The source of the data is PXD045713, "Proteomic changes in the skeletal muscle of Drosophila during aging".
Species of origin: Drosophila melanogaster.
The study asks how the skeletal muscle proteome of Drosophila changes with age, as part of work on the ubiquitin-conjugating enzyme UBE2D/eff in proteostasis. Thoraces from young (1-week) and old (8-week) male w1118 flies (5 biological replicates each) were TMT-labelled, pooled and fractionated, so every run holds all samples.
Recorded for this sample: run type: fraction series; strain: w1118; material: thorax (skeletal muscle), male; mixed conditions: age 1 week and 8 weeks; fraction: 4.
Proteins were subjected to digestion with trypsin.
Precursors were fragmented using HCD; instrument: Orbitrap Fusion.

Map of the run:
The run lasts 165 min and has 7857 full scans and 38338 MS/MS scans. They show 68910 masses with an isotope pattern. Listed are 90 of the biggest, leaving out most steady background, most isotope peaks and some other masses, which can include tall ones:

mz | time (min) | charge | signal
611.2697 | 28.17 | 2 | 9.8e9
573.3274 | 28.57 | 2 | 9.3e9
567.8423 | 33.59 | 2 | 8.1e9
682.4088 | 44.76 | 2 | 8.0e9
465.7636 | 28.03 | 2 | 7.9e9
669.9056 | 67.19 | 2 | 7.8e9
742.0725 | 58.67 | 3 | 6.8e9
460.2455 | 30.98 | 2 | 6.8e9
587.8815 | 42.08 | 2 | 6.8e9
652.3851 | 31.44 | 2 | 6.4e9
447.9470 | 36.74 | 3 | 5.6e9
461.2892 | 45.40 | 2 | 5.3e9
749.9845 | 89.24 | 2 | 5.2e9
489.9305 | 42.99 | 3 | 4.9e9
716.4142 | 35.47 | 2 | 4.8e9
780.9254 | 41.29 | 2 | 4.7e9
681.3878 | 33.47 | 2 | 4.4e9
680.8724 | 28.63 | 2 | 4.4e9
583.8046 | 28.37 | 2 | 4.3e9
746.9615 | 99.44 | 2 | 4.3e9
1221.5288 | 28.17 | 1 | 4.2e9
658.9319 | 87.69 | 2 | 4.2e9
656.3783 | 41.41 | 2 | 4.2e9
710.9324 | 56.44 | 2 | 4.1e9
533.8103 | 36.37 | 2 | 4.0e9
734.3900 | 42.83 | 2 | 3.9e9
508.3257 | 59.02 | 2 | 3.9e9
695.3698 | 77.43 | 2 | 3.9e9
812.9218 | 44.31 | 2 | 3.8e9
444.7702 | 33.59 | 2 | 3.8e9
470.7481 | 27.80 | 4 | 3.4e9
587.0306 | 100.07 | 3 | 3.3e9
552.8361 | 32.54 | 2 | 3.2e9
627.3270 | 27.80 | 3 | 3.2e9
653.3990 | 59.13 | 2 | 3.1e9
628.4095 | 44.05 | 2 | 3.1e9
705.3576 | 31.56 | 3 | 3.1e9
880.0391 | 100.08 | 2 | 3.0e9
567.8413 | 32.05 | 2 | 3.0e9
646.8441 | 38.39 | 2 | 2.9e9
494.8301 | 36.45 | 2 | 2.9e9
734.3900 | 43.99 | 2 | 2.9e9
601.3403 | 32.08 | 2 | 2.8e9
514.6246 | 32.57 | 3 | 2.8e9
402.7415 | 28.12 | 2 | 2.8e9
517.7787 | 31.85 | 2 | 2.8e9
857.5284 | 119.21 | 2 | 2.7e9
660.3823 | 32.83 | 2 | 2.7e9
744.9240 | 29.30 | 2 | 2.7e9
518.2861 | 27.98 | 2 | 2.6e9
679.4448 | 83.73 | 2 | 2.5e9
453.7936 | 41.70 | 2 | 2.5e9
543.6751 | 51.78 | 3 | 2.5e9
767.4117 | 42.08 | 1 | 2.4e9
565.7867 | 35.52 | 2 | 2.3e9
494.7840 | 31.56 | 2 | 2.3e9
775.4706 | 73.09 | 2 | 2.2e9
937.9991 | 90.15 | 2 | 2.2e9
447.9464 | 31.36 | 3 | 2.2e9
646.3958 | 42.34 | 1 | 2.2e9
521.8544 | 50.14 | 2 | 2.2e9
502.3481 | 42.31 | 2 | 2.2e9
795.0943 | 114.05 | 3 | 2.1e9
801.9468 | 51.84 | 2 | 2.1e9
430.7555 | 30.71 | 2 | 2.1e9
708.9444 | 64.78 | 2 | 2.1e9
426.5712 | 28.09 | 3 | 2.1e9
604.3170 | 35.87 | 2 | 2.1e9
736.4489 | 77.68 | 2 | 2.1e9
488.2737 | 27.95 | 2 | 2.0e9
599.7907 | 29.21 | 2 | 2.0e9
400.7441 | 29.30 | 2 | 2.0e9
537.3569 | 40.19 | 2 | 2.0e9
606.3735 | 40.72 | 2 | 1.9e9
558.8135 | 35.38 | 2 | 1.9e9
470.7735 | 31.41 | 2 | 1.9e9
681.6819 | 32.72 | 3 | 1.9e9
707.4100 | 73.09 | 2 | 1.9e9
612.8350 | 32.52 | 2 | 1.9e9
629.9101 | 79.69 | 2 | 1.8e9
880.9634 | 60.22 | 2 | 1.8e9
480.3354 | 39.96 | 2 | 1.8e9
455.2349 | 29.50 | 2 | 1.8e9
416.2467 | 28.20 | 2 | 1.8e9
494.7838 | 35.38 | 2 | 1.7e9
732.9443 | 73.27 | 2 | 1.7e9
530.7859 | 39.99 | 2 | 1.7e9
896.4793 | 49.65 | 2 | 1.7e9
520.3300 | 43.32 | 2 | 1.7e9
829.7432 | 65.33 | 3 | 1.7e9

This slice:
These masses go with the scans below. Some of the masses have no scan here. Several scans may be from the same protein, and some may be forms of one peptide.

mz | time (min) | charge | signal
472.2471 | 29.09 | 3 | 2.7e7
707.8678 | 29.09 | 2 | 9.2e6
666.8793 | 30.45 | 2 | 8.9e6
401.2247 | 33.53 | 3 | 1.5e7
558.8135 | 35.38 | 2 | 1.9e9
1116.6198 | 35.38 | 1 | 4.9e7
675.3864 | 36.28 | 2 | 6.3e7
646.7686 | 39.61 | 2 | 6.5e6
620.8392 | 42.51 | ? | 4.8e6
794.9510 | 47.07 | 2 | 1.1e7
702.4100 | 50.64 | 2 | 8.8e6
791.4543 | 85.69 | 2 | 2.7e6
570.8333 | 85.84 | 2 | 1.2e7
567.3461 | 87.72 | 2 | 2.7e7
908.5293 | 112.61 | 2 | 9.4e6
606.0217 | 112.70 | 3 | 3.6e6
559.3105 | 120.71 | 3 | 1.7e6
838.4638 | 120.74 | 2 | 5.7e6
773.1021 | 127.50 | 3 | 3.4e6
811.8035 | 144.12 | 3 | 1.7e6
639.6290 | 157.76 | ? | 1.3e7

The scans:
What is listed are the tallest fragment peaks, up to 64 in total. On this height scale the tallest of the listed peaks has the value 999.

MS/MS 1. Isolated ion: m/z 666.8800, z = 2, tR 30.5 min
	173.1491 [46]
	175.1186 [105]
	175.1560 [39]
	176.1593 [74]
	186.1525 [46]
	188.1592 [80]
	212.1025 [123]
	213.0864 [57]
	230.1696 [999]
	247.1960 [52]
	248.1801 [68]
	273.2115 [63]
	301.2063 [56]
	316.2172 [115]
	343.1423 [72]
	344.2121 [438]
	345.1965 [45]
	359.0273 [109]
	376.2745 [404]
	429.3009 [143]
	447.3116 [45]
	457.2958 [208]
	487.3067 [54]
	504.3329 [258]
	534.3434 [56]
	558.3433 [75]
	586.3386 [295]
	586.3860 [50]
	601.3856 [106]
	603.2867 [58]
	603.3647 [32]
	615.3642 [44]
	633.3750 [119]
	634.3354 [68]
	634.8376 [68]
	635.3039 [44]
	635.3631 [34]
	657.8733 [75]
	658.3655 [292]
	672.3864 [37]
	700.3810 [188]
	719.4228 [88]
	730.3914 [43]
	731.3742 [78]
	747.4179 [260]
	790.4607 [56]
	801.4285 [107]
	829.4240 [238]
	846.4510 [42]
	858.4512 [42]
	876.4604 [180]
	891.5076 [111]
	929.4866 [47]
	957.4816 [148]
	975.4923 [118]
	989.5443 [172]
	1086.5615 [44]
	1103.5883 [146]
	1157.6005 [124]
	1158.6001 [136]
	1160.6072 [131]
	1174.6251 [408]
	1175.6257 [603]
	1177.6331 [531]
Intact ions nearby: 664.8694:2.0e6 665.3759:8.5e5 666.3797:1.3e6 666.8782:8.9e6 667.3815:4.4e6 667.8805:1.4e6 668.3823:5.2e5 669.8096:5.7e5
Peak identities: 376.27 y1 +K(+229.16), 504.33 y2 +Q, 633.38 y3 +E, 747.42 y4 +N, 876.46 y5 +E, 989.54 y6 +L, 344.21 b1 +(+229.16)-N, 457.30 b2 +L, 586.34 b3 +E, 700.38 b4 +N, 829.42 b5 +E, 957.48 b6 +Q, 487.31 y2-NH3, 615.36 y3-H2O, 730.39 y4-NH3, 858.45 y5-H2O, 316.22 a1, 429.30 a2, 558.34 a3, 672.39 a4, 801.43 a5, 929.49 a6, 657.87 precursor-H2O++, 658.37 precursor-NH3++, 230.17 tag ion
Plausible peptides:
* (+229.16)-NLENEQK(+229.16) (confidence 0.99)

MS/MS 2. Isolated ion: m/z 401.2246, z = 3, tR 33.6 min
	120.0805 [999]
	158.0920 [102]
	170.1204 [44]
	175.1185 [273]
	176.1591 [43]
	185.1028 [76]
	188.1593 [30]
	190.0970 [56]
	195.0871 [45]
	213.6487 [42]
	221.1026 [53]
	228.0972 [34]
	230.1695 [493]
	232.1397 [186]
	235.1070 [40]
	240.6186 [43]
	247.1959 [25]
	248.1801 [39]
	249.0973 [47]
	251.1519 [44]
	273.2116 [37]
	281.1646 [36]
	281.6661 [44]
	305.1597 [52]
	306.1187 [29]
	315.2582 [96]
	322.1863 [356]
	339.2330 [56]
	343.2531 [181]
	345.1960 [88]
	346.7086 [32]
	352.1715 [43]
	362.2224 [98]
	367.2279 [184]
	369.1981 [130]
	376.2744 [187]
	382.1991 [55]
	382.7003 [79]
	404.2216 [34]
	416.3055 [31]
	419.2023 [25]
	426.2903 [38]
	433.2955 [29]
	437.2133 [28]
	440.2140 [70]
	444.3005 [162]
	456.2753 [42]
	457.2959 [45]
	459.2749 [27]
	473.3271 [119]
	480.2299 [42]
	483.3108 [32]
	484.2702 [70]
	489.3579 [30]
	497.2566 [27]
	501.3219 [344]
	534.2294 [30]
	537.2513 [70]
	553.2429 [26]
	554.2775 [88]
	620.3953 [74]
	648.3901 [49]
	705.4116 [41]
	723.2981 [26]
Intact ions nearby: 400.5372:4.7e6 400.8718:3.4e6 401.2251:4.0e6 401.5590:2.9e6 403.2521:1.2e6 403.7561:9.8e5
Peak identities: 175.12 y1 +R, 232.14 y2 +G, 369.20 y3 +H, 185.10 y3++, 497.26 y4 +Q, 554.28 y5 +G, 343.25 b1 +(+229.16)-L, 444.30 b2 +T, 501.32 b3 +G, 648.39 b4 +F, 705.41 b5 +G, 158.09 y1-NH3, 352.17 y3-NH3, 480.23 y4-NH3, 240.62 y4-NH3++, 537.25 y5-NH3, 426.29 b2-H2O, 483.31 b3-H2O, 315.26 a1, 416.31 a2, 473.33 a3, 620.40 a4, 195.09 int HG, 120.08 imm. F, 230.17 tag ion
Plausible peptides:
* (+229.16)-LTGFGQHGR (confidence 0.99)

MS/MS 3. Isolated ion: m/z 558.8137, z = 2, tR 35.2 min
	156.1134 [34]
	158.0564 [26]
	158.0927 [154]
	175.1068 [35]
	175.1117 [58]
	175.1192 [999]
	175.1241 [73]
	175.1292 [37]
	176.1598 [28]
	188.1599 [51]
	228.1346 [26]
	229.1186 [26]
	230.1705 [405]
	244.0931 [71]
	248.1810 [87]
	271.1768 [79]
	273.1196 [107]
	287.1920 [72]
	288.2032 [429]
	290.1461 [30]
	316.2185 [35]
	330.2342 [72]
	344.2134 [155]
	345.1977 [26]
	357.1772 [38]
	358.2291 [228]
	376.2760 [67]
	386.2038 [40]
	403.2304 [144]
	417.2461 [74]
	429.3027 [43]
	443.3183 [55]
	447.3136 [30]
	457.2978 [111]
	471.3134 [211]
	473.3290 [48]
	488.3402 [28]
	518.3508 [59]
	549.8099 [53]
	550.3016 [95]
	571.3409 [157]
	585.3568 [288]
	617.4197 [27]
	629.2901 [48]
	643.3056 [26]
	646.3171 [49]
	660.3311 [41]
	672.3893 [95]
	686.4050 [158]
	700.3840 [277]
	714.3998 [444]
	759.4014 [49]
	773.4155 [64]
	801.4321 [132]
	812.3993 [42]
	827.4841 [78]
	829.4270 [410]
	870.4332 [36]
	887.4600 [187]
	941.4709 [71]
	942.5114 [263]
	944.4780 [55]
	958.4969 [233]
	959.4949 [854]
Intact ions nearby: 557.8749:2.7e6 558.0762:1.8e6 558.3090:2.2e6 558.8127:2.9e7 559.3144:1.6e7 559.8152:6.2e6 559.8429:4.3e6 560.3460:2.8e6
Peak identities: 175.12 y1 +R, 290.15 y2 +D, 403.23 y3 +L, 660.33 y5 +QE, 773.42 y6 +I, 344.21 b1 +(+229.16)-N, 457.30 b2 +I, 585.36 b3 +Q, 714.40 b4 +E, 827.48 b5 +L, 942.51 b6 +D, 158.09 y1-NH3, 273.12 y2-NH3, 386.20 y3-NH3, 643.31 y5-NH3, 316.22 a1, 429.30 a2, 686.41 a4, 549.81 precursor-H2O++, 550.30 precursor-NH3++, 230.17 tag ion
Plausible peptides:
* (+229.16)-NIQELDR (confidence 0.99)

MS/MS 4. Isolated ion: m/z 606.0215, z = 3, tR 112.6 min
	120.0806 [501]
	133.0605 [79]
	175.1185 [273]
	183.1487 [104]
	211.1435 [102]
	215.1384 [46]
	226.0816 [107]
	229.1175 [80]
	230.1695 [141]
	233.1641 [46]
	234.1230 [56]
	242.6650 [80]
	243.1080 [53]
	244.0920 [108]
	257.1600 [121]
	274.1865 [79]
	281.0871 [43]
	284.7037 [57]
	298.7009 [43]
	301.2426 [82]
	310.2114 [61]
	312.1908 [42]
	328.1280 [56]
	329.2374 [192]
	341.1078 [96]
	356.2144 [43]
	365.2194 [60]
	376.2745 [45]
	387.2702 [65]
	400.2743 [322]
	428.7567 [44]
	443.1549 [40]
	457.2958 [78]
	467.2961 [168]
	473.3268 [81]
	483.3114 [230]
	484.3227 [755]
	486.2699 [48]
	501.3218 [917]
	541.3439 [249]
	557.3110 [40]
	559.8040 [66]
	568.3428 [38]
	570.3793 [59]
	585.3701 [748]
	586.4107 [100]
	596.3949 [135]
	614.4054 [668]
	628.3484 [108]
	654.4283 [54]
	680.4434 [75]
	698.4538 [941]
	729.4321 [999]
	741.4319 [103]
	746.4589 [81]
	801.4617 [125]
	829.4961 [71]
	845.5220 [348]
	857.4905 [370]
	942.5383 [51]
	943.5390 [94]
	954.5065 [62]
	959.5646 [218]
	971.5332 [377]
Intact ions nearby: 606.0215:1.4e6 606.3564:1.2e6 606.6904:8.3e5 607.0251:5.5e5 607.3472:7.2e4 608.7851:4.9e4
Peak identities: 175.12 y1 +R, 274.19 y2 +V, 387.27 y3 +I, 484.32 y4 +P, 242.67 y4++, 585.37 y5 +T, 698.45 y6 +L, 845.52 y7 +F, 959.56 y8 +N, 329.24 b1 +(+229.16)-V, 400.27 b2 +A, 501.32 b3 +T, 614.41 b4 +L, 729.43 b5 +D, 857.49 b6 +Q, 971.53 b7 +N, 257.16 y2-NH3, 467.30 y4-NH3, 568.34 y5-NH3, 680.44 y6-H2O, 942.54 y8-NH3, 483.31 b3-H2O, 596.39 b4-H2O, 954.51 b7-NH3, 301.24 a1, 473.33 a3, 586.41 a4, 829.50 a6, 943.54 a7, 183.15 int PI-CO, 211.14 int PI, 215.14 int TL, 229.12 int LD, 243.11 int QN, 244.09 int DQ, 310.21 int PIV, 312.19 int LTP, 120.08 imm. F, 230.17 tag ion
Plausible peptides:
* (+229.16)-VATLDQNFLTPIVR (confidence 0.99)

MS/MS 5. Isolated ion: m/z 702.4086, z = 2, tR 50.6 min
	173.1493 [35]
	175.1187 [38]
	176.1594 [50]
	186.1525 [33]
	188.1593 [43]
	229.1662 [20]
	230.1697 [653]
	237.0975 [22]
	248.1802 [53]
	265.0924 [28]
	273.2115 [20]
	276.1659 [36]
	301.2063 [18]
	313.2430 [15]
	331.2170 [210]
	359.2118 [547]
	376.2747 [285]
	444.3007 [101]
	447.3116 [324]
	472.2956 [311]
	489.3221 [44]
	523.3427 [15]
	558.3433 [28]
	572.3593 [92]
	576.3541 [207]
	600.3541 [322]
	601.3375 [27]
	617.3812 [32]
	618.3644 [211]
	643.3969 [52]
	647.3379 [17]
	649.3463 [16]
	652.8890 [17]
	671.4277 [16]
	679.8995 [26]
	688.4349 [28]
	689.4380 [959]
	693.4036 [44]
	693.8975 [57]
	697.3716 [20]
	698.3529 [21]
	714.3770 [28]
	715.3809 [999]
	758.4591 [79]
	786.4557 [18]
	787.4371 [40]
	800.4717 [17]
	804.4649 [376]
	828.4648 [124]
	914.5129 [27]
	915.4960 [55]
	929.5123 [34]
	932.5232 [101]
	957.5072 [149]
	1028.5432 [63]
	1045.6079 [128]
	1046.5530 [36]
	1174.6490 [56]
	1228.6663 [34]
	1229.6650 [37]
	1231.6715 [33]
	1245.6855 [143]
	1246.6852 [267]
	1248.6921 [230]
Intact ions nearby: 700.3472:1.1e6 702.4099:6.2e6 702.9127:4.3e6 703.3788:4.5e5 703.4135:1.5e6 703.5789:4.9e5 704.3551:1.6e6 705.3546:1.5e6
Peak identities: 376.27 y1 +K(+229.16), 447.31 y2 +A, 576.35 y3 +E, 689.44 y4 +L, 804.46 y5 +D, 932.52 y6 +Q, 1045.61 y7 +L, 359.21 b1 +(+229.16)-E, 472.30 b2 +L, 600.35 b3 +Q, 715.38 b4 +D, 828.46 b5 +L, 957.51 b6 +E, 1028.54 b7 +A, 558.34 y3-H2O, 671.43 y4-H2O, 786.46 y5-H2O, 787.44 y5-NH3, 914.51 y6-H2O, 915.50 y6-NH3, 697.37 b4-H2O, 698.35 b4-NH3, 331.22 a1, 444.30 a2, 572.36 a3, 800.47 a5, 929.51 a6, 693.40 precursor-H2O++, 693.90 precursor-NH3++, 230.17 tag ion
Plausible peptides:
* (+229.16)-ELQDLEAK(+229.16) (confidence 0.99)

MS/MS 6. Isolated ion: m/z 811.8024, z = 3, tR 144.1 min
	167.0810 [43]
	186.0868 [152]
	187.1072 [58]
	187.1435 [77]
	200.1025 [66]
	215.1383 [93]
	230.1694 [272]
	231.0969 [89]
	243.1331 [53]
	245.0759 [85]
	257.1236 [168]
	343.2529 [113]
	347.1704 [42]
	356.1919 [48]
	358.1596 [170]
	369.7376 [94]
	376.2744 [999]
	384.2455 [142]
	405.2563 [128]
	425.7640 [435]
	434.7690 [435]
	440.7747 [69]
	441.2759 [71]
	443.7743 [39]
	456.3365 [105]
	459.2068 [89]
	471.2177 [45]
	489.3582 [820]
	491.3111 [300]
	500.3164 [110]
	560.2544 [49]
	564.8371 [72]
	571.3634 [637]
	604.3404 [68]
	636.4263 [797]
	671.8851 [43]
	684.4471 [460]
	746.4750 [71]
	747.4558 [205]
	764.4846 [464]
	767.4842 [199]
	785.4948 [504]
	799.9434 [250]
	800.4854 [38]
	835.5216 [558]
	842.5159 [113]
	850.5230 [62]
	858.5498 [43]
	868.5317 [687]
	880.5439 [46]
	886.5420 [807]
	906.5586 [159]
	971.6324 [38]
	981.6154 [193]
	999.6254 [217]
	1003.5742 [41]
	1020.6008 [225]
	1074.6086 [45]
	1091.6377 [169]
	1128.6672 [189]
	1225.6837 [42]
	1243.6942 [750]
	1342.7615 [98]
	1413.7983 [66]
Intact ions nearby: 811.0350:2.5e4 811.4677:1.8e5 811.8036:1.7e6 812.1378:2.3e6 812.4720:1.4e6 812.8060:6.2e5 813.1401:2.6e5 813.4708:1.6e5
Peak identities: 376.27 y1 +K(+229.16), 489.36 y2 +I, 636.43 y3 +F, 764.48 y4 +Q, 835.52 y5 +A, 906.56 y6 +A, 1020.60 y7 +N, 1091.64 y8 +A, 343.25 b1 +(+229.16)-L, 456.34 b2 +L, 571.36 b3 +D, 684.45 b4 +I, 785.49 b5 +T, 886.54 b6 +T, 999.63 b7 +I, 1128.67 b8 +E, 1243.69 b9 +D, 1342.76 b10 +V, 1413.80 b11 +A, 746.48 y4-H2O, 747.46 y4-NH3, 1003.57 y7-NH3, 1074.61 y8-NH3, 767.48 b5-H2O, 868.53 b6-H2O, 981.62 b7-H2O, 1225.68 b9-H2O, 858.55 a6, 971.63 a7, 186.09 int AN, 187.14 int IT-CO, 200.10 int AQ, 215.14 int IT, 243.13 int IE, 245.08 int ED, 257.12 int ANA, 347.17 int AQF, 356.19 int VANA, 358.16 int IED, 459.21 int TIED, 230.17 tag ion
Plausible peptides:
* (+229.16)-LLDITTIEDVANAAQFIK(+229.16) (confidence 0.99)

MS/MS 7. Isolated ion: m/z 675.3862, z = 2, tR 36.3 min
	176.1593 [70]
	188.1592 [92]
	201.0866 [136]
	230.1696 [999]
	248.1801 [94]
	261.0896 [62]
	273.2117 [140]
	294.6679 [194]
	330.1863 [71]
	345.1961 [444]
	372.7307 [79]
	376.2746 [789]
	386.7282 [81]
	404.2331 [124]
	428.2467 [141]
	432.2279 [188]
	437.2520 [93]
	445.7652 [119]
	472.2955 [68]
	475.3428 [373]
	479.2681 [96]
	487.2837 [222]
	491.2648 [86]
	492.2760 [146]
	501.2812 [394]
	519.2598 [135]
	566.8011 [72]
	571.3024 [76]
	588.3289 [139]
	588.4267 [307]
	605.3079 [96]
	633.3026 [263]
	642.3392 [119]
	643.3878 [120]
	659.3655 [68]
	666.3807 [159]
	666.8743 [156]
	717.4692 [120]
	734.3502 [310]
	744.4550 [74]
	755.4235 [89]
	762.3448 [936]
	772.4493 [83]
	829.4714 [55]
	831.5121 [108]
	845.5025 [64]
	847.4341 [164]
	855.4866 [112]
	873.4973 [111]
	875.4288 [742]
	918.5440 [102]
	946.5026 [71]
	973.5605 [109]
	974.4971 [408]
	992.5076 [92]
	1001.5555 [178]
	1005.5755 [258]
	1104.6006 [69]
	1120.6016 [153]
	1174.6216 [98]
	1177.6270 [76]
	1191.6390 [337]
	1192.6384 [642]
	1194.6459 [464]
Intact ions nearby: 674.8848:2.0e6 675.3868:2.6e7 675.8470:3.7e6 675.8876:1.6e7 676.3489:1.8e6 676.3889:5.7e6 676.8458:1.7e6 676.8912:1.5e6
Peak identities: 376.27 y1 +K(+229.16), 475.34 y2 +V, 588.43 y3 +L, 717.47 y4 +E, 831.51 y5 +N, 918.54 y6 +S, 1005.58 y7 +S, 345.20 b1 +(+229.16)-D, 432.23 b2 +S, 519.26 b3 +S, 633.30 b4 +N, 762.34 b5 +E, 875.43 b6 +L, 974.50 b7 +V, 404.23 a2, 491.26 a3, 605.31 a4, 734.35 a5, 847.43 a6, 946.50 a7, 666.38 precursor-H2O++, 666.87 precursor-NH3++, 230.17 tag ion
Plausible peptides:
* (+229.16)-DSSNELVK(+229.16) (confidence 0.99)

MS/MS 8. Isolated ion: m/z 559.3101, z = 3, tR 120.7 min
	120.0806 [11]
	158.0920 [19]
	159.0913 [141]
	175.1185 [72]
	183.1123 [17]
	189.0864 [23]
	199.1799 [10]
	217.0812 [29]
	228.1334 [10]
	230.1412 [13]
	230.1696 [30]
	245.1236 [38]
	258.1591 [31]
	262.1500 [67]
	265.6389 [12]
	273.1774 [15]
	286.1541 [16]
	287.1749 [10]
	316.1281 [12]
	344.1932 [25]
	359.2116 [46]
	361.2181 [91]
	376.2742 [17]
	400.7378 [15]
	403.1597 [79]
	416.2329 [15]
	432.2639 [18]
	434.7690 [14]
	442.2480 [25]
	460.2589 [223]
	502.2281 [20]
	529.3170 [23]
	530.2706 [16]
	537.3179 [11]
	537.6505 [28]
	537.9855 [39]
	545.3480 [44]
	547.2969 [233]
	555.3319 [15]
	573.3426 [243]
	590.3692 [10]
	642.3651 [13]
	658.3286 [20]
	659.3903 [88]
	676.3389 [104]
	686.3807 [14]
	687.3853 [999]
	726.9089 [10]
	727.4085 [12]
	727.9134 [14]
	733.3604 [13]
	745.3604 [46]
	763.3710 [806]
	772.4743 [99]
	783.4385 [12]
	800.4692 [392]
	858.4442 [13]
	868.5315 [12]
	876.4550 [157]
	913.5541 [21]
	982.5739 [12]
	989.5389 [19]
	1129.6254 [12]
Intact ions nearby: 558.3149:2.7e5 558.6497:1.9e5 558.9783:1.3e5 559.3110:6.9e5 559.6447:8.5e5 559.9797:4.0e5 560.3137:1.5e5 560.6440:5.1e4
Peak identities: 175.12 y1 +R, 262.15 y2 +S, 361.22 y3 +V, 547.30 y4 +W, 676.34 y5 +E, 763.37 y6 +S, 876.46 y7 +I, 989.54 y8 +L, 359.21 b1 +(+229.16)-E, 460.26 b2 +T, 573.34 b3 +L, 687.39 b4 +N, 800.47 b5 +L, 913.55 b6 +I, 1129.63 b8 +SE, 158.09 y1-NH3, 245.12 y2-NH3, 344.19 y3-NH3, 530.27 y4-NH3, 265.64 y4-NH3++, 658.33 y5-H2O, 745.36 y6-H2O, 858.44 y7-H2O, 442.25 b2-H2O, 555.33 b3-H2O, 783.44 b5-NH3, 982.57 b7-H2O, 432.26 a2, 545.35 a3, 659.39 a4, 772.47 a5, 189.09 int SE-CO, 217.08 int SE, 228.13 int LN, 258.16 int WV-CO, 286.15 int WV, 316.13 int EW, 403.16 int SEW, 502.23 int SEWV, 159.09 imm. W, 230.17 tag ion
Plausible peptides:
* (+229.16)-ETLNLISEWVSR (confidence 0.99)

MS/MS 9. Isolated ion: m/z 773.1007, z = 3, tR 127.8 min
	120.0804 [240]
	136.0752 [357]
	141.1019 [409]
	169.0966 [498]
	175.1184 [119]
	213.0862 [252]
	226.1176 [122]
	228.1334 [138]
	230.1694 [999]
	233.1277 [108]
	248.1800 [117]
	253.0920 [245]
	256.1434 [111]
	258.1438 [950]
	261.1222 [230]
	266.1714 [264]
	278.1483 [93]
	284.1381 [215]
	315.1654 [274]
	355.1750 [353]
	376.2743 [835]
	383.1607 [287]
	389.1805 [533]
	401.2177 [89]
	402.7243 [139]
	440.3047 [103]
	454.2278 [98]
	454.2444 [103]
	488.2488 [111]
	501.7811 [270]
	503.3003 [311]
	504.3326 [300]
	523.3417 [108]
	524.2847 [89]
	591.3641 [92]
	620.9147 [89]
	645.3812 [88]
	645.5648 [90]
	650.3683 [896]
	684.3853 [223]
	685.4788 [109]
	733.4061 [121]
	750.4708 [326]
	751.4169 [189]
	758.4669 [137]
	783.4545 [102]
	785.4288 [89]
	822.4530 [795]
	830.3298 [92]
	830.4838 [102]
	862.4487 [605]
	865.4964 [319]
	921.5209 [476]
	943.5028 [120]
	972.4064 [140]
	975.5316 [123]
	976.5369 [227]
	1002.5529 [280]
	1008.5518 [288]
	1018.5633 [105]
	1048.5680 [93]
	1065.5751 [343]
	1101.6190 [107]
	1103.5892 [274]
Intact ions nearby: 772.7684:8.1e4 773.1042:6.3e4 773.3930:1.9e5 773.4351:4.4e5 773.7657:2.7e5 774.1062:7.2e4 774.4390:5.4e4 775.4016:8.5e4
Peak identities: 376.27 y1 +K(+229.16), 504.33 y2 +Q, 750.47 y4 +FV, 865.50 y5 +D, 1002.55 y6 +H, 501.78 y6++, 1101.62 y7 +V, 503.30 b3 +(+229.16)-SSV, 650.37 b4 +F, 862.45 b6 +PD, 975.53 b7 +L, 1103.59 b8 +Q, 454.23 int PDLQ, 120.08 imm. F, 230.17 tag ion
Plausible peptides:
* (+229.16)-SSVFPDLQLVHDFVQK(+229.16) (confidence 0.99)

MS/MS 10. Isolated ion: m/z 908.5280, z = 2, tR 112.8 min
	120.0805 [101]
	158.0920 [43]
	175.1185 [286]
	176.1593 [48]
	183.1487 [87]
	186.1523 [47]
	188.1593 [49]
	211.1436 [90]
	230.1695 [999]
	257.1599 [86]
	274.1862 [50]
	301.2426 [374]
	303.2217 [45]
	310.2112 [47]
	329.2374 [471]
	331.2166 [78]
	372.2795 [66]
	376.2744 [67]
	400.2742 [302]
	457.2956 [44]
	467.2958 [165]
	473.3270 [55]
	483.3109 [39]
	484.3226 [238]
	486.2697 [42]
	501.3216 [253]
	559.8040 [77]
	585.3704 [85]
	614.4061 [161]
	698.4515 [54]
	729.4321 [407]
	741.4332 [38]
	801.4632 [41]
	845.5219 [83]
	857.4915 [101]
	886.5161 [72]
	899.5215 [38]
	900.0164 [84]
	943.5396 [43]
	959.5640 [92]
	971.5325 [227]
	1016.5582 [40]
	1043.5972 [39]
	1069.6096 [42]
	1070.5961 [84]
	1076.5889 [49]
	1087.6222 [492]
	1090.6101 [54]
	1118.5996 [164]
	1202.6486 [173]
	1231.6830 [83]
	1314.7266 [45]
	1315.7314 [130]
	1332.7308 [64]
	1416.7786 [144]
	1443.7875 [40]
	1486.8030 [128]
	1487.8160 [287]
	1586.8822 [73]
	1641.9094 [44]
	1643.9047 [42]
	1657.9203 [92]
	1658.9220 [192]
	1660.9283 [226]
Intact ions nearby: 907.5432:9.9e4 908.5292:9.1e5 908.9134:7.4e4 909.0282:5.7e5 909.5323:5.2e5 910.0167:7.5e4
Same neutral mass as scan 4, in a different charge state and at about the same time. Shared peaks include scan 4's b7, y1, y2, y4, y5, y6, y7 and y8.
Peak identities: 175.12 y1 +R, 274.19 y2 +V, 484.32 y4 +PI, 585.37 y5 +T, 698.45 y6 +L, 845.52 y7 +F, 959.56 y8 +N, 1087.62 y9 +Q, 1202.65 y10 +D, 1315.73 y11 +L, 1416.78 y12 +T, 1487.82 y13 +A, 329.24 b1 +(+229.16)-V, 400.27 b2 +A, 501.32 b3 +T, 614.41 b4 +L, 729.43 b5 +D, 857.49 b6 +Q, 971.53 b7 +N, 1118.60 b8 +F, 1231.68 b9 +L, 1332.73 b10 +T, 158.09 y1-NH3, 257.16 y2-NH3, 467.30 y4-NH3, 1069.61 y9-H2O, 1070.60 y9-NH3, 483.31 b3-H2O, 1314.73 b10-H2O, 301.24 a1, 372.28 a2, 473.33 a3, 943.54 a7, 1090.61 a8, 899.52 precursor-H2O++, 900.02 precursor-NH3++, 183.15 int PI-CO, 211.14 int PI, 310.21 int PIV, 120.08 imm. F, 230.17 tag ion
Plausible peptides:
* (+229.16)-VATLDQNFLTPIVR (confidence 0.99)

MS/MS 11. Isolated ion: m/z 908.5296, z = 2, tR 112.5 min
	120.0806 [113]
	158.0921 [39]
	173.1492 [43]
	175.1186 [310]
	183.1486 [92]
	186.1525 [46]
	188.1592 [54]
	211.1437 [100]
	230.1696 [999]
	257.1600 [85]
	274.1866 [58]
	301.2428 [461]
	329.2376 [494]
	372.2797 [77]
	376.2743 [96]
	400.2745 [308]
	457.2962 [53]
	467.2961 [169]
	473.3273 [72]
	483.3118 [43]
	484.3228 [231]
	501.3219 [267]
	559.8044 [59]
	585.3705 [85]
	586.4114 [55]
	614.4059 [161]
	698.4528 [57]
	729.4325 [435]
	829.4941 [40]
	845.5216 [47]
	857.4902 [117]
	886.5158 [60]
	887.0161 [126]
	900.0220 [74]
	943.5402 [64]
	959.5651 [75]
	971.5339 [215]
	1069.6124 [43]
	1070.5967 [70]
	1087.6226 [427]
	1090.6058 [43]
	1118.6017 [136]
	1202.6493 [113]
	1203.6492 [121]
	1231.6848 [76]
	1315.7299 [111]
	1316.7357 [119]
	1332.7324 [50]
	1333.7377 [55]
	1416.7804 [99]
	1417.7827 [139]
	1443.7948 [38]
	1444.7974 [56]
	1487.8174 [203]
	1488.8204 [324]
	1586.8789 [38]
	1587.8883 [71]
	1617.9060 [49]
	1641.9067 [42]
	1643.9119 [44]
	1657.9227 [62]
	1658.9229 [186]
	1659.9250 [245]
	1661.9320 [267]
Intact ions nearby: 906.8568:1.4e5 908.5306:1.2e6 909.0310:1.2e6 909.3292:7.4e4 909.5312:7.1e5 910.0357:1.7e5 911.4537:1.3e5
The same neutral mass as scan 4, in a different charge state and at about the same time. Recurring here: scan 4's b7, y1, y2, y4, y5, y6, y7 and y8.
Peak identities: 175.12 y1 +R, 274.19 y2 +V, 484.32 y4 +PI, 585.37 y5 +T, 698.45 y6 +L, 845.52 y7 +F, 959.57 y8 +N, 1087.62 y9 +Q, 1202.65 y10 +D, 1315.73 y11 +L, 1416.78 y12 +T, 1487.82 y13 +A, 329.24 b1 +(+229.16)-V, 400.27 b2 +A, 501.32 b3 +T, 614.41 b4 +L, 729.43 b5 +D, 857.49 b6 +Q, 971.53 b7 +N, 1118.60 b8 +F, 1231.68 b9 +L, 1332.73 b10 +T, 158.09 y1-NH3, 257.16 y2-NH3, 467.30 y4-NH3, 1069.61 y9-H2O, 1070.60 y9-NH3, 483.31 b3-H2O, 301.24 a1, 372.28 a2, 473.33 a3, 586.41 a4, 829.49 a6, 943.54 a7, 1090.61 a8, 900.02 precursor-NH3++, 183.15 int PI-CO, 211.14 int PI, 120.08 imm. F, 230.17 tag ion, 1203.65 y10 isotope, 1316.74 y11 isotope, 1333.74 b10 isotope, 1417.78 y12 isotope, 1488.82 y13 isotope
Plausible peptides:
* (+229.16)-VATLDQNFLTPIVR (confidence 0.99)

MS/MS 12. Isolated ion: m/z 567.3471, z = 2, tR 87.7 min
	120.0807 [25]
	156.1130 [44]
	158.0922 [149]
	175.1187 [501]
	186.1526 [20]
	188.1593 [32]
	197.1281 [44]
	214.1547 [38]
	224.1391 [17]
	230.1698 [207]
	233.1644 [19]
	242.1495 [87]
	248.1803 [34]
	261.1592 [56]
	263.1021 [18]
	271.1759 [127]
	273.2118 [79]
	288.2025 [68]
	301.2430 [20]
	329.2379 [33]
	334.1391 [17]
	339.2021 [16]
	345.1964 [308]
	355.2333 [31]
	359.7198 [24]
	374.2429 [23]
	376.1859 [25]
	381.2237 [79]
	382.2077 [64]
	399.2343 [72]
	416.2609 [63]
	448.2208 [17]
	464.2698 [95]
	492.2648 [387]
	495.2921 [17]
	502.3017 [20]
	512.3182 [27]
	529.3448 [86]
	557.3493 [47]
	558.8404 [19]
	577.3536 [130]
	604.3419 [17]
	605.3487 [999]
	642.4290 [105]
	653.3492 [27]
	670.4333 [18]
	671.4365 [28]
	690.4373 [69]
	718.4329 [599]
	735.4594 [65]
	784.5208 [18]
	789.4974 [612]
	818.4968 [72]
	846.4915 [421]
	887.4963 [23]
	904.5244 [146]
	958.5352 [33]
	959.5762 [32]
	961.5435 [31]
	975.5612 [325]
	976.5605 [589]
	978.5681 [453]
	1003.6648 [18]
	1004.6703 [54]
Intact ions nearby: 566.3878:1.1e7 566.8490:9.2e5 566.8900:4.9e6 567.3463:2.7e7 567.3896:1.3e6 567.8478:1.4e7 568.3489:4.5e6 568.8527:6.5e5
Peak identities: 175.12 y1 +R, 288.20 y2 +I, 416.26 y3 +Q, 529.34 y4 +I, 642.43 y5 +L, 789.50 y6 +F, 345.20 b1 +(+229.16)-D, 492.26 b2 +F, 605.35 b3 +L, 718.43 b4 +I, 846.49 b5 +Q, 959.58 b6 +I, 158.09 y1-NH3, 271.18 y2-NH3, 399.23 y3-NH3, 512.32 y4-NH3, 464.27 a2, 577.35 a3, 690.44 a4, 818.50 a5, 214.15 int IQ-CO, 233.16 int FL-CO, 242.15 int IQ, 261.16 int FL, 355.23 int LIQ, 374.24 int FLI, 502.30 int FLIQ, 120.08 imm. F, 230.17 tag ion
Plausible peptides:
* (+229.16)-DFLIQIR (confidence 0.99)

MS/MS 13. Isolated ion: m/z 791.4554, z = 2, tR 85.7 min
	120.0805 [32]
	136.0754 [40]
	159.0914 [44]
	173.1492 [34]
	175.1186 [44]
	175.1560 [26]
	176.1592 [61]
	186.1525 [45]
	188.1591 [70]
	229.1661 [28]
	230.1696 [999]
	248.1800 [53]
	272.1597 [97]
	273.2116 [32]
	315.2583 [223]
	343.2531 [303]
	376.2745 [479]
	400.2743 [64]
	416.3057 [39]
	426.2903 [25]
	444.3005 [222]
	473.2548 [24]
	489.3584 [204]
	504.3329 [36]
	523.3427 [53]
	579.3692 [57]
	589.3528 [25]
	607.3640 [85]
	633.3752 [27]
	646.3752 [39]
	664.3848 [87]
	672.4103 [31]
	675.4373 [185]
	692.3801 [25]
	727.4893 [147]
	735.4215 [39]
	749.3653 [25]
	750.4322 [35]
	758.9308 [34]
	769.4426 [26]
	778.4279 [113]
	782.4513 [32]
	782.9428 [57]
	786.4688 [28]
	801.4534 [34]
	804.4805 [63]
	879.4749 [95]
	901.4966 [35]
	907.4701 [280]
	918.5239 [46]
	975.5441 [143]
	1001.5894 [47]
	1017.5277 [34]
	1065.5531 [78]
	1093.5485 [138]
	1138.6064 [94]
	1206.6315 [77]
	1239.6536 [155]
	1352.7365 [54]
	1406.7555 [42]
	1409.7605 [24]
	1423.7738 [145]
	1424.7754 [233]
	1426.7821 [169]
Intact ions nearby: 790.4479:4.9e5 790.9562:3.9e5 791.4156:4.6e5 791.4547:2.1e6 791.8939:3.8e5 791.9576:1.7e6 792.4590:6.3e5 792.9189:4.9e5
Peak identities: 376.27 y1 +K(+229.16), 489.36 y2 +L, 675.44 y3 +W, 804.48 y4 +E, 918.52 y5 +N, 975.54 y6 +G, 1138.61 y7 +Y, 1239.65 y8 +T, 343.25 b1 +(+229.16)-L, 444.30 b2 +T, 607.36 b3 +Y, 664.38 b4 +G, 778.43 b5 +N, 907.47 b6 +E, 1093.55 b7 +W, 1206.63 b8 +L, 786.47 y4-H2O, 901.50 y5-NH3, 426.29 b2-H2O, 589.35 b3-H2O, 646.38 b4-H2O, 315.26 a1, 416.31 a2, 579.37 a3, 750.43 a5, 879.47 a6, 1065.55 a7, 782.45 precursor-H2O++, 782.94 precursor-NH3++, 136.08 imm. Y, 159.09 imm. W, 230.17 tag ion
Plausible peptides:
* (+229.16)-LTYGNEWLK(+229.16) (confidence 0.99)

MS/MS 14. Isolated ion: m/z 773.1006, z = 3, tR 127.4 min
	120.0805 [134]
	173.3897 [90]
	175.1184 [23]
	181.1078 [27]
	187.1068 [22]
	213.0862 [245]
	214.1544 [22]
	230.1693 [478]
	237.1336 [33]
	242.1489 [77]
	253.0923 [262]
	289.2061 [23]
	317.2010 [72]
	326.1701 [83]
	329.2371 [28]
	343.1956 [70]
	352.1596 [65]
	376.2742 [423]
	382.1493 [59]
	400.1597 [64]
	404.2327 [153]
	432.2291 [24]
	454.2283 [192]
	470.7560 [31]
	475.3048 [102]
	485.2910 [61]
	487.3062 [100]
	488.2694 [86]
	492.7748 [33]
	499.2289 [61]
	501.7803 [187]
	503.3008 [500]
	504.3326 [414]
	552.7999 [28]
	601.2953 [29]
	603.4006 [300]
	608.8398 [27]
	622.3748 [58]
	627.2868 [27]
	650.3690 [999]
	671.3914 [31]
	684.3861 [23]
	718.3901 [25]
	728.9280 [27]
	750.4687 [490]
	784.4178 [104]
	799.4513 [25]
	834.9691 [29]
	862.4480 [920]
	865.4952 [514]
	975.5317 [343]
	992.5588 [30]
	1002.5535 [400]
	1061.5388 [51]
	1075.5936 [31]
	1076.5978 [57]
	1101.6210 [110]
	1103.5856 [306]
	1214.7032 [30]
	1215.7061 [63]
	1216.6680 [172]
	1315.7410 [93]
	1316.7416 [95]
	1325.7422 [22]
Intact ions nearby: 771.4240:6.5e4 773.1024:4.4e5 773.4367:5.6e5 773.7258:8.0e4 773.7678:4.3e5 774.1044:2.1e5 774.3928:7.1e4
Same precursor as scan 9 and at about the same time. Recurring here: scan 9's b8, y1, y2, y4, y5, y6, y6++ and y7.
Peak identities: 376.27 y1 +K(+229.16), 504.33 y2 +Q, 603.40 y3 +V, 750.47 y4 +F, 865.50 y5 +D, 1002.55 y6 +H, 501.78 y6++, 1101.62 y7 +V, 1214.70 y8 +L, 317.20 b1 +(+229.16)-S, 404.23 b2 +S, 503.30 b3 +V, 650.37 b4 +F, 862.45 b6 +PD, 975.53 b7 +L, 1103.59 b8 +Q, 1216.67 b9 +L, 1315.74 b10 +V, 784.42 b12++ +HD, 487.31 y2-NH3, 492.77 y6-H2O++, 1325.74 y9-NH3, 485.29 b3-H2O, 718.39 b11-NH3++, 289.21 a1, 475.30 a3, 622.37 a4, 1075.59 a8, 187.11 int SV, 213.09 int PD, 214.15 int LQ-CO, 237.13 int VH, 242.15 int LQ, 253.09 int HD, 326.17 int PDL, 352.16 int VHD, 400.16 int HDF, 454.23 int PDLQ, 499.23 int VHDF, 120.08 imm. F, 230.17 tag ion, 1316.74 b10 isotope
Plausible peptides:
* (+229.16)-SSVFPDLQLVHDFVQK(+229.16) (confidence 0.99)

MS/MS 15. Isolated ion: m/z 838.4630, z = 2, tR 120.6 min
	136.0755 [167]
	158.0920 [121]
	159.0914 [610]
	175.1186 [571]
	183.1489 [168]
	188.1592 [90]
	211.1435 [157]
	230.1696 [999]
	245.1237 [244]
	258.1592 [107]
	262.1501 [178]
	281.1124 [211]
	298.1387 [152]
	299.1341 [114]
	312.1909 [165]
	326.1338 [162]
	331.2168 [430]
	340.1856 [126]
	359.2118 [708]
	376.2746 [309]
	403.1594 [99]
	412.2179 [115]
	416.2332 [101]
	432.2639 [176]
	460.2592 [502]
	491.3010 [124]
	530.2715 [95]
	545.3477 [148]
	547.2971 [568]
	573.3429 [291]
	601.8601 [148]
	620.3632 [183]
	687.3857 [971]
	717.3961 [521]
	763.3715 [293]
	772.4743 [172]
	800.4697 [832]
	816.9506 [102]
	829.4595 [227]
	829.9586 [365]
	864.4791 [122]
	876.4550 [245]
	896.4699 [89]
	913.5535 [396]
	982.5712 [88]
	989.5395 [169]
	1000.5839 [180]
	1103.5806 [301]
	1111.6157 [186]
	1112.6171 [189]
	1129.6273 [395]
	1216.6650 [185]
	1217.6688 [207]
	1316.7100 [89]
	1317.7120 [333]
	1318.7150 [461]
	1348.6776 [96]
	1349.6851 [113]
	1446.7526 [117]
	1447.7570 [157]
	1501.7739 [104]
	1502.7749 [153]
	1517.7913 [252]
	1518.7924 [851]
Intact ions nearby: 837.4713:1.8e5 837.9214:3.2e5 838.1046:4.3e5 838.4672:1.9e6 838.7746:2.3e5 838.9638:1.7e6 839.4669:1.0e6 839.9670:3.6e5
Same neutral mass as scan 8, in a different charge state and at about the same time. The peaks in common include that scan's b6, b8, y1, y2, y4, y6, y7 and y8.
Peak identities: 175.12 y1 +R, 262.15 y2 +S, 547.30 y4 +WV, 763.37 y6 +SE, 876.46 y7 +I, 989.54 y8 +L, 1103.58 y9 +N, 1216.67 y10 +L, 1317.71 y11 +T, 359.21 b1 +(+229.16)-E, 460.26 b2 +T, 573.34 b3 +L, 687.39 b4 +N, 800.47 b5 +L, 913.55 b6 +I, 1000.58 b7 +S, 1129.63 b8 +E, 158.09 y1-NH3, 245.12 y2-NH3, 530.27 y4-NH3, 982.57 b7-H2O, 1111.62 b8-H2O, 331.22 a1, 432.26 a2, 545.35 a3, 772.47 a5, 829.46 precursor-H2O++, 403.16 int SEW, 159.09 imm. W, 230.17 tag ion, 829.96 precursor-H2O++ isotope, 1112.62 b8-H2O isotope, 1217.67 y10 isotope, 1318.72 y11 isotope
Plausible peptides:
* (+229.16)-ETLNLISEWVSR (confidence 0.99)

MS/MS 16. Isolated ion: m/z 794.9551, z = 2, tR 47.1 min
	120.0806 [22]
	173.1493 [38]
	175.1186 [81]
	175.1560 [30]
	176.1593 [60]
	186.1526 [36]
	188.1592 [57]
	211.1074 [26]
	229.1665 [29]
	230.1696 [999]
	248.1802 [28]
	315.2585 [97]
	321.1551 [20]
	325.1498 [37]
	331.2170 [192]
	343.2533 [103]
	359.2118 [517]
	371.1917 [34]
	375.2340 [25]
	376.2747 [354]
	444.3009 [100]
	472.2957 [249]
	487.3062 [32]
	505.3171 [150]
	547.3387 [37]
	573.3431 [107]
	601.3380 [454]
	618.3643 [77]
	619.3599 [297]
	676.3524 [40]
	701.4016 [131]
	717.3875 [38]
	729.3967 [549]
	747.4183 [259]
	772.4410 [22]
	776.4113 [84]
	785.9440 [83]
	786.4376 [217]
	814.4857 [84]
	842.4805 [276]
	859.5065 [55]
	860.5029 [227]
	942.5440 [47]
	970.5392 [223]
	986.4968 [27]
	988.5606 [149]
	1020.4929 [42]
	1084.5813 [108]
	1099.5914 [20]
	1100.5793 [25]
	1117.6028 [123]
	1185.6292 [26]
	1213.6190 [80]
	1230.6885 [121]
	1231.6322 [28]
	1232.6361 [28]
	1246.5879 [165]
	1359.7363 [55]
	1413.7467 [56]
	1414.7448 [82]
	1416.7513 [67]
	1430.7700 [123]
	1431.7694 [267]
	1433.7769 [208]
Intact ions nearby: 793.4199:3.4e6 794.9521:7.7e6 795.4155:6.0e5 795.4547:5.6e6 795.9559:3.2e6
Peak identities: 376.27 y1 +K(+229.16), 505.32 y2 +E, 619.36 y3 +N, 747.42 y4 +Q, 860.50 y5 +L, 988.56 y6 +Q, 1117.60 y7 +E, 1230.69 y8 +L, 359.21 b1 +(+229.16)-E, 472.30 b2 +L, 601.34 b3 +E, 729.40 b4 +Q, 842.48 b5 +L, 970.54 b6 +Q, 1084.58 b7 +N, 1213.62 b8 +E, 487.31 y2-H2O, 1099.59 y7-H2O, 1100.58 y7-NH3, 331.22 a1, 444.30 a2, 573.34 a3, 701.40 a4, 814.49 a5, 942.54 a6, 1185.63 a8, 785.94 precursor-H2O++, 786.44 precursor-NH3++, 371.19 int LEQ, 230.17 tag ion
Plausible peptides:
* (+229.16)-ELEQLQNEK(+229.16) (confidence 0.90)
Likely interfering peptide: (+229.16)-LPESSENVESIR (2+, m/z 794.93): 175.12 y1, 375.23 y3, 717.39 y6, 986.50 b7, 1020.49 y9, 1246.59 y11

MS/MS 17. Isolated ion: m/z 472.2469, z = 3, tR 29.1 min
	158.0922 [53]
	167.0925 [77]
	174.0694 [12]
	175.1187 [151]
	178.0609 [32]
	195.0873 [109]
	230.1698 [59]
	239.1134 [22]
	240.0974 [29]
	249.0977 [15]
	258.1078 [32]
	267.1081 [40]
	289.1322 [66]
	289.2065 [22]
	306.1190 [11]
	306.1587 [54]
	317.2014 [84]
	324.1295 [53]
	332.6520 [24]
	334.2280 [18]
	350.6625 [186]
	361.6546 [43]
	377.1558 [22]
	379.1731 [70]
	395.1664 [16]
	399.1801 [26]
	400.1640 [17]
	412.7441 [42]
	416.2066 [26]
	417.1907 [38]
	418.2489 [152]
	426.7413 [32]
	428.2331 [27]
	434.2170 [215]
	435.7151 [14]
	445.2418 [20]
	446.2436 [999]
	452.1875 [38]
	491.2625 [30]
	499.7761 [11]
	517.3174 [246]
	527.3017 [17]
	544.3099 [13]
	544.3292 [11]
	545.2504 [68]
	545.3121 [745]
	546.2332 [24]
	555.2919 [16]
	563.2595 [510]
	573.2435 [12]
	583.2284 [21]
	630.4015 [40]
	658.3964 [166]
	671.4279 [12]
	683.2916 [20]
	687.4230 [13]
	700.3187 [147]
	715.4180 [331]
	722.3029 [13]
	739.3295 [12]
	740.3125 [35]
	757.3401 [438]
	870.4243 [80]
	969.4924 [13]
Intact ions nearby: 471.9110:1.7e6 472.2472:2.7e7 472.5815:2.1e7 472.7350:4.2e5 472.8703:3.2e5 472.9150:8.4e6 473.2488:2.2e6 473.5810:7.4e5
Peak identities: 175.12 y1 +R, 306.16 y2 +M, 434.22 y3 +Q, 563.26 y4 +E, 700.32 y5 +H, 350.66 y5++, 757.34 y6 +G, 379.17 y6++, 870.42 y7 +I, 435.72 y7++, 969.49 y8 +V, 317.20 b1 +(+229.16)-S, 446.24 b2 +E, 545.31 b3 +V, 658.40 b4 +I, 715.42 b5 +G, 426.74 b6++ +H, 491.26 b7++ +E, 555.29 b8++ +Q, 158.09 y1-NH3, 289.13 y2-NH3, 416.21 y3-H2O, 417.19 y3-NH3, 545.25 y4-H2O, 546.23 y4-NH3, 683.29 y5-NH3, 739.33 y6-H2O, 740.31 y6-NH3, 428.23 b2-H2O, 527.30 b3-H2O, 289.21 a1, 418.25 a2, 517.32 a3, 630.40 a4, 687.42 a5, 167.09 int GH-CO, 195.09 int GH, 239.11 int HE-CO, 240.10 int EQ-H2O, 249.10 int HE-H2O, 258.11 int EQ, 267.11 int HE, 306.12 int GHE-H2O, 324.13 int GHE, 377.16 int HEQ-H2O, 395.17 int HEQ, 452.19 int GHEQ, 230.17 tag ion
Plausible peptides:
* (+229.16)-SEVIGHEQMR (confidence 0.99)

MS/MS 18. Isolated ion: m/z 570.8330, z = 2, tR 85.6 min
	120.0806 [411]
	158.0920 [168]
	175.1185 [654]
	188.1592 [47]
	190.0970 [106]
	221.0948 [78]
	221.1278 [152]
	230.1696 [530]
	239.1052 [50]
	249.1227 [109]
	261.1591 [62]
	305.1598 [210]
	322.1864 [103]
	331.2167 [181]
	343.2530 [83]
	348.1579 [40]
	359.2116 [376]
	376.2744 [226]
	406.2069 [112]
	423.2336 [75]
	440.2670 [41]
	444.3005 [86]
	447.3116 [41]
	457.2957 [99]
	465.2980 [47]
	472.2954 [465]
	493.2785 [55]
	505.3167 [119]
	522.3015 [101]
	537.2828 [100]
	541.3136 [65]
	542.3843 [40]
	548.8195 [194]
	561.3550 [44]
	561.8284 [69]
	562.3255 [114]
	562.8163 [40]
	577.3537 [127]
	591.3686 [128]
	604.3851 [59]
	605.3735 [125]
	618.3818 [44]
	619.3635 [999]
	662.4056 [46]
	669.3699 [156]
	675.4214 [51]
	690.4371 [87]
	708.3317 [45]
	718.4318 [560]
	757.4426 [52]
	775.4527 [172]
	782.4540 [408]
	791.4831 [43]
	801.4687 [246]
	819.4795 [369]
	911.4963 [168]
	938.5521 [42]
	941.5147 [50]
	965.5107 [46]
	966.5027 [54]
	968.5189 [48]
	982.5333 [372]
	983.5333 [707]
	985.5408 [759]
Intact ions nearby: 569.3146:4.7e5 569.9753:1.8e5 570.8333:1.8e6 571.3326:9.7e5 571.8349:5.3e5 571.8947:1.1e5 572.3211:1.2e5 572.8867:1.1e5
Peak identities: 175.12 y1 +R, 322.19 y2 +F, 423.23 y3 +T, 522.30 y4 +V, 669.37 y5 +F, 782.45 y6 +L, 359.21 b1 +(+229.16)-E, 472.30 b2 +L, 619.36 b3 +F, 718.43 b4 +V, 819.48 b5 +T, 158.09 y1-NH3, 305.16 y2-NH3, 406.21 y3-NH3, 801.47 b5-H2O, 331.22 a1, 444.30 a2, 591.37 a3, 690.44 a4, 791.48 a5, 561.83 precursor-H2O++, 221.13 int TF-CO, 249.12 int TF, 261.16 int LF, 120.08 imm. F, 230.17 tag ion
Plausible peptides:
* (+229.16)-ELFVTFR (confidence 0.99)

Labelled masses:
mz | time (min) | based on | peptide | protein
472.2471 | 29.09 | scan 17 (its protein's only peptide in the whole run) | (+229.16)-SEVIGHEQMR | GH28815p (Q6NL44) (rests on one peptide)
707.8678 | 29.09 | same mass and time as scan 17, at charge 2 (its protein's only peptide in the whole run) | (+229.16)-SEVIGHEQMR | GH28815p (Q6NL44) (rests on one peptide)
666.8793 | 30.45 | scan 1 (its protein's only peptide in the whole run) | (+229.16)-NLENEQK(+229.16) | Rok (rests on one peptide)
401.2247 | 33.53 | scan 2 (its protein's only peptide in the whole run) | (+229.16)-LTGFGQHGR | Amacr (rests on one peptide)
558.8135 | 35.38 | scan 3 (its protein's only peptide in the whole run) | (+229.16)-NIQELDR | Mco3 (rests on one peptide)
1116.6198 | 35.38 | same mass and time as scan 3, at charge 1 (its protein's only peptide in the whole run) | (+229.16)-NIQELDR | Mco3 (rests on one peptide)
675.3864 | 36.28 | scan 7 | (+229.16)-DSSNELVK(+229.16) | Slik
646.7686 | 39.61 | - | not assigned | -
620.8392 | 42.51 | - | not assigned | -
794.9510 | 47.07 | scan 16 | (+229.16)-ELEQLQNEK(+229.16) | Slik
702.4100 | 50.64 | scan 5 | (+229.16)-ELQDLEAK(+229.16) | Had1
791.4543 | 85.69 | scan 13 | (+229.16)-LTYGNEWLK(+229.16) | Uncharacterized protein, isoform C (M9PCP3)
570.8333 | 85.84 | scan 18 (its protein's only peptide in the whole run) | (+229.16)-ELFVTFR | l(2)tid (rests on one peptide)
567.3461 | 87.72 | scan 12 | (+229.16)-DFLIQIR | emb
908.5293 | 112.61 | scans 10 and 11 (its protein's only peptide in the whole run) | (+229.16)-VATLDQNFLTPIVR | Acyltransferase (Q7JYK2) (rests on one peptide)
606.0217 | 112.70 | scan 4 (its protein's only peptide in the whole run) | (+229.16)-VATLDQNFLTPIVR | Acyltransferase (Q7JYK2) (rests on one peptide)
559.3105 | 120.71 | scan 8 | (+229.16)-ETLNLISEWVSR | emb
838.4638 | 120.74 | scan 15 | (+229.16)-ETLNLISEWVSR | emb
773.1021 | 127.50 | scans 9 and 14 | (+229.16)-SSVFPDLQLVHDFVQK(+229.16) | Uncharacterized protein, isoform C (M9PCP3)
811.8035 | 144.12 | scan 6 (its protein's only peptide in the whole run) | (+229.16)-LLDITTIEDVANAAQFIK(+229.16) | vimar (rests on one peptide)
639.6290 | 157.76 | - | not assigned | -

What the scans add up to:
- Scans 7 and 16: 2 peptides of Sterile20-like kinase, isoform B (Slik, Q9W179). These scans cover residues 748-755 and 1250-1258 of its 1703 residues.
- Scans 8, 12 and 15: 2 peptides of Exportin-1 (emb, Q9TVM2). These scans cover residues 746-757 and 1008-1014 of its 1063 residues.
- Scans 9, 13 and 14: 2 peptides of Uncharacterized protein, isoform C (mdcds_8484, M9PCP3). These scans cover residues 71-86 and 455-463 of its 1318 residues.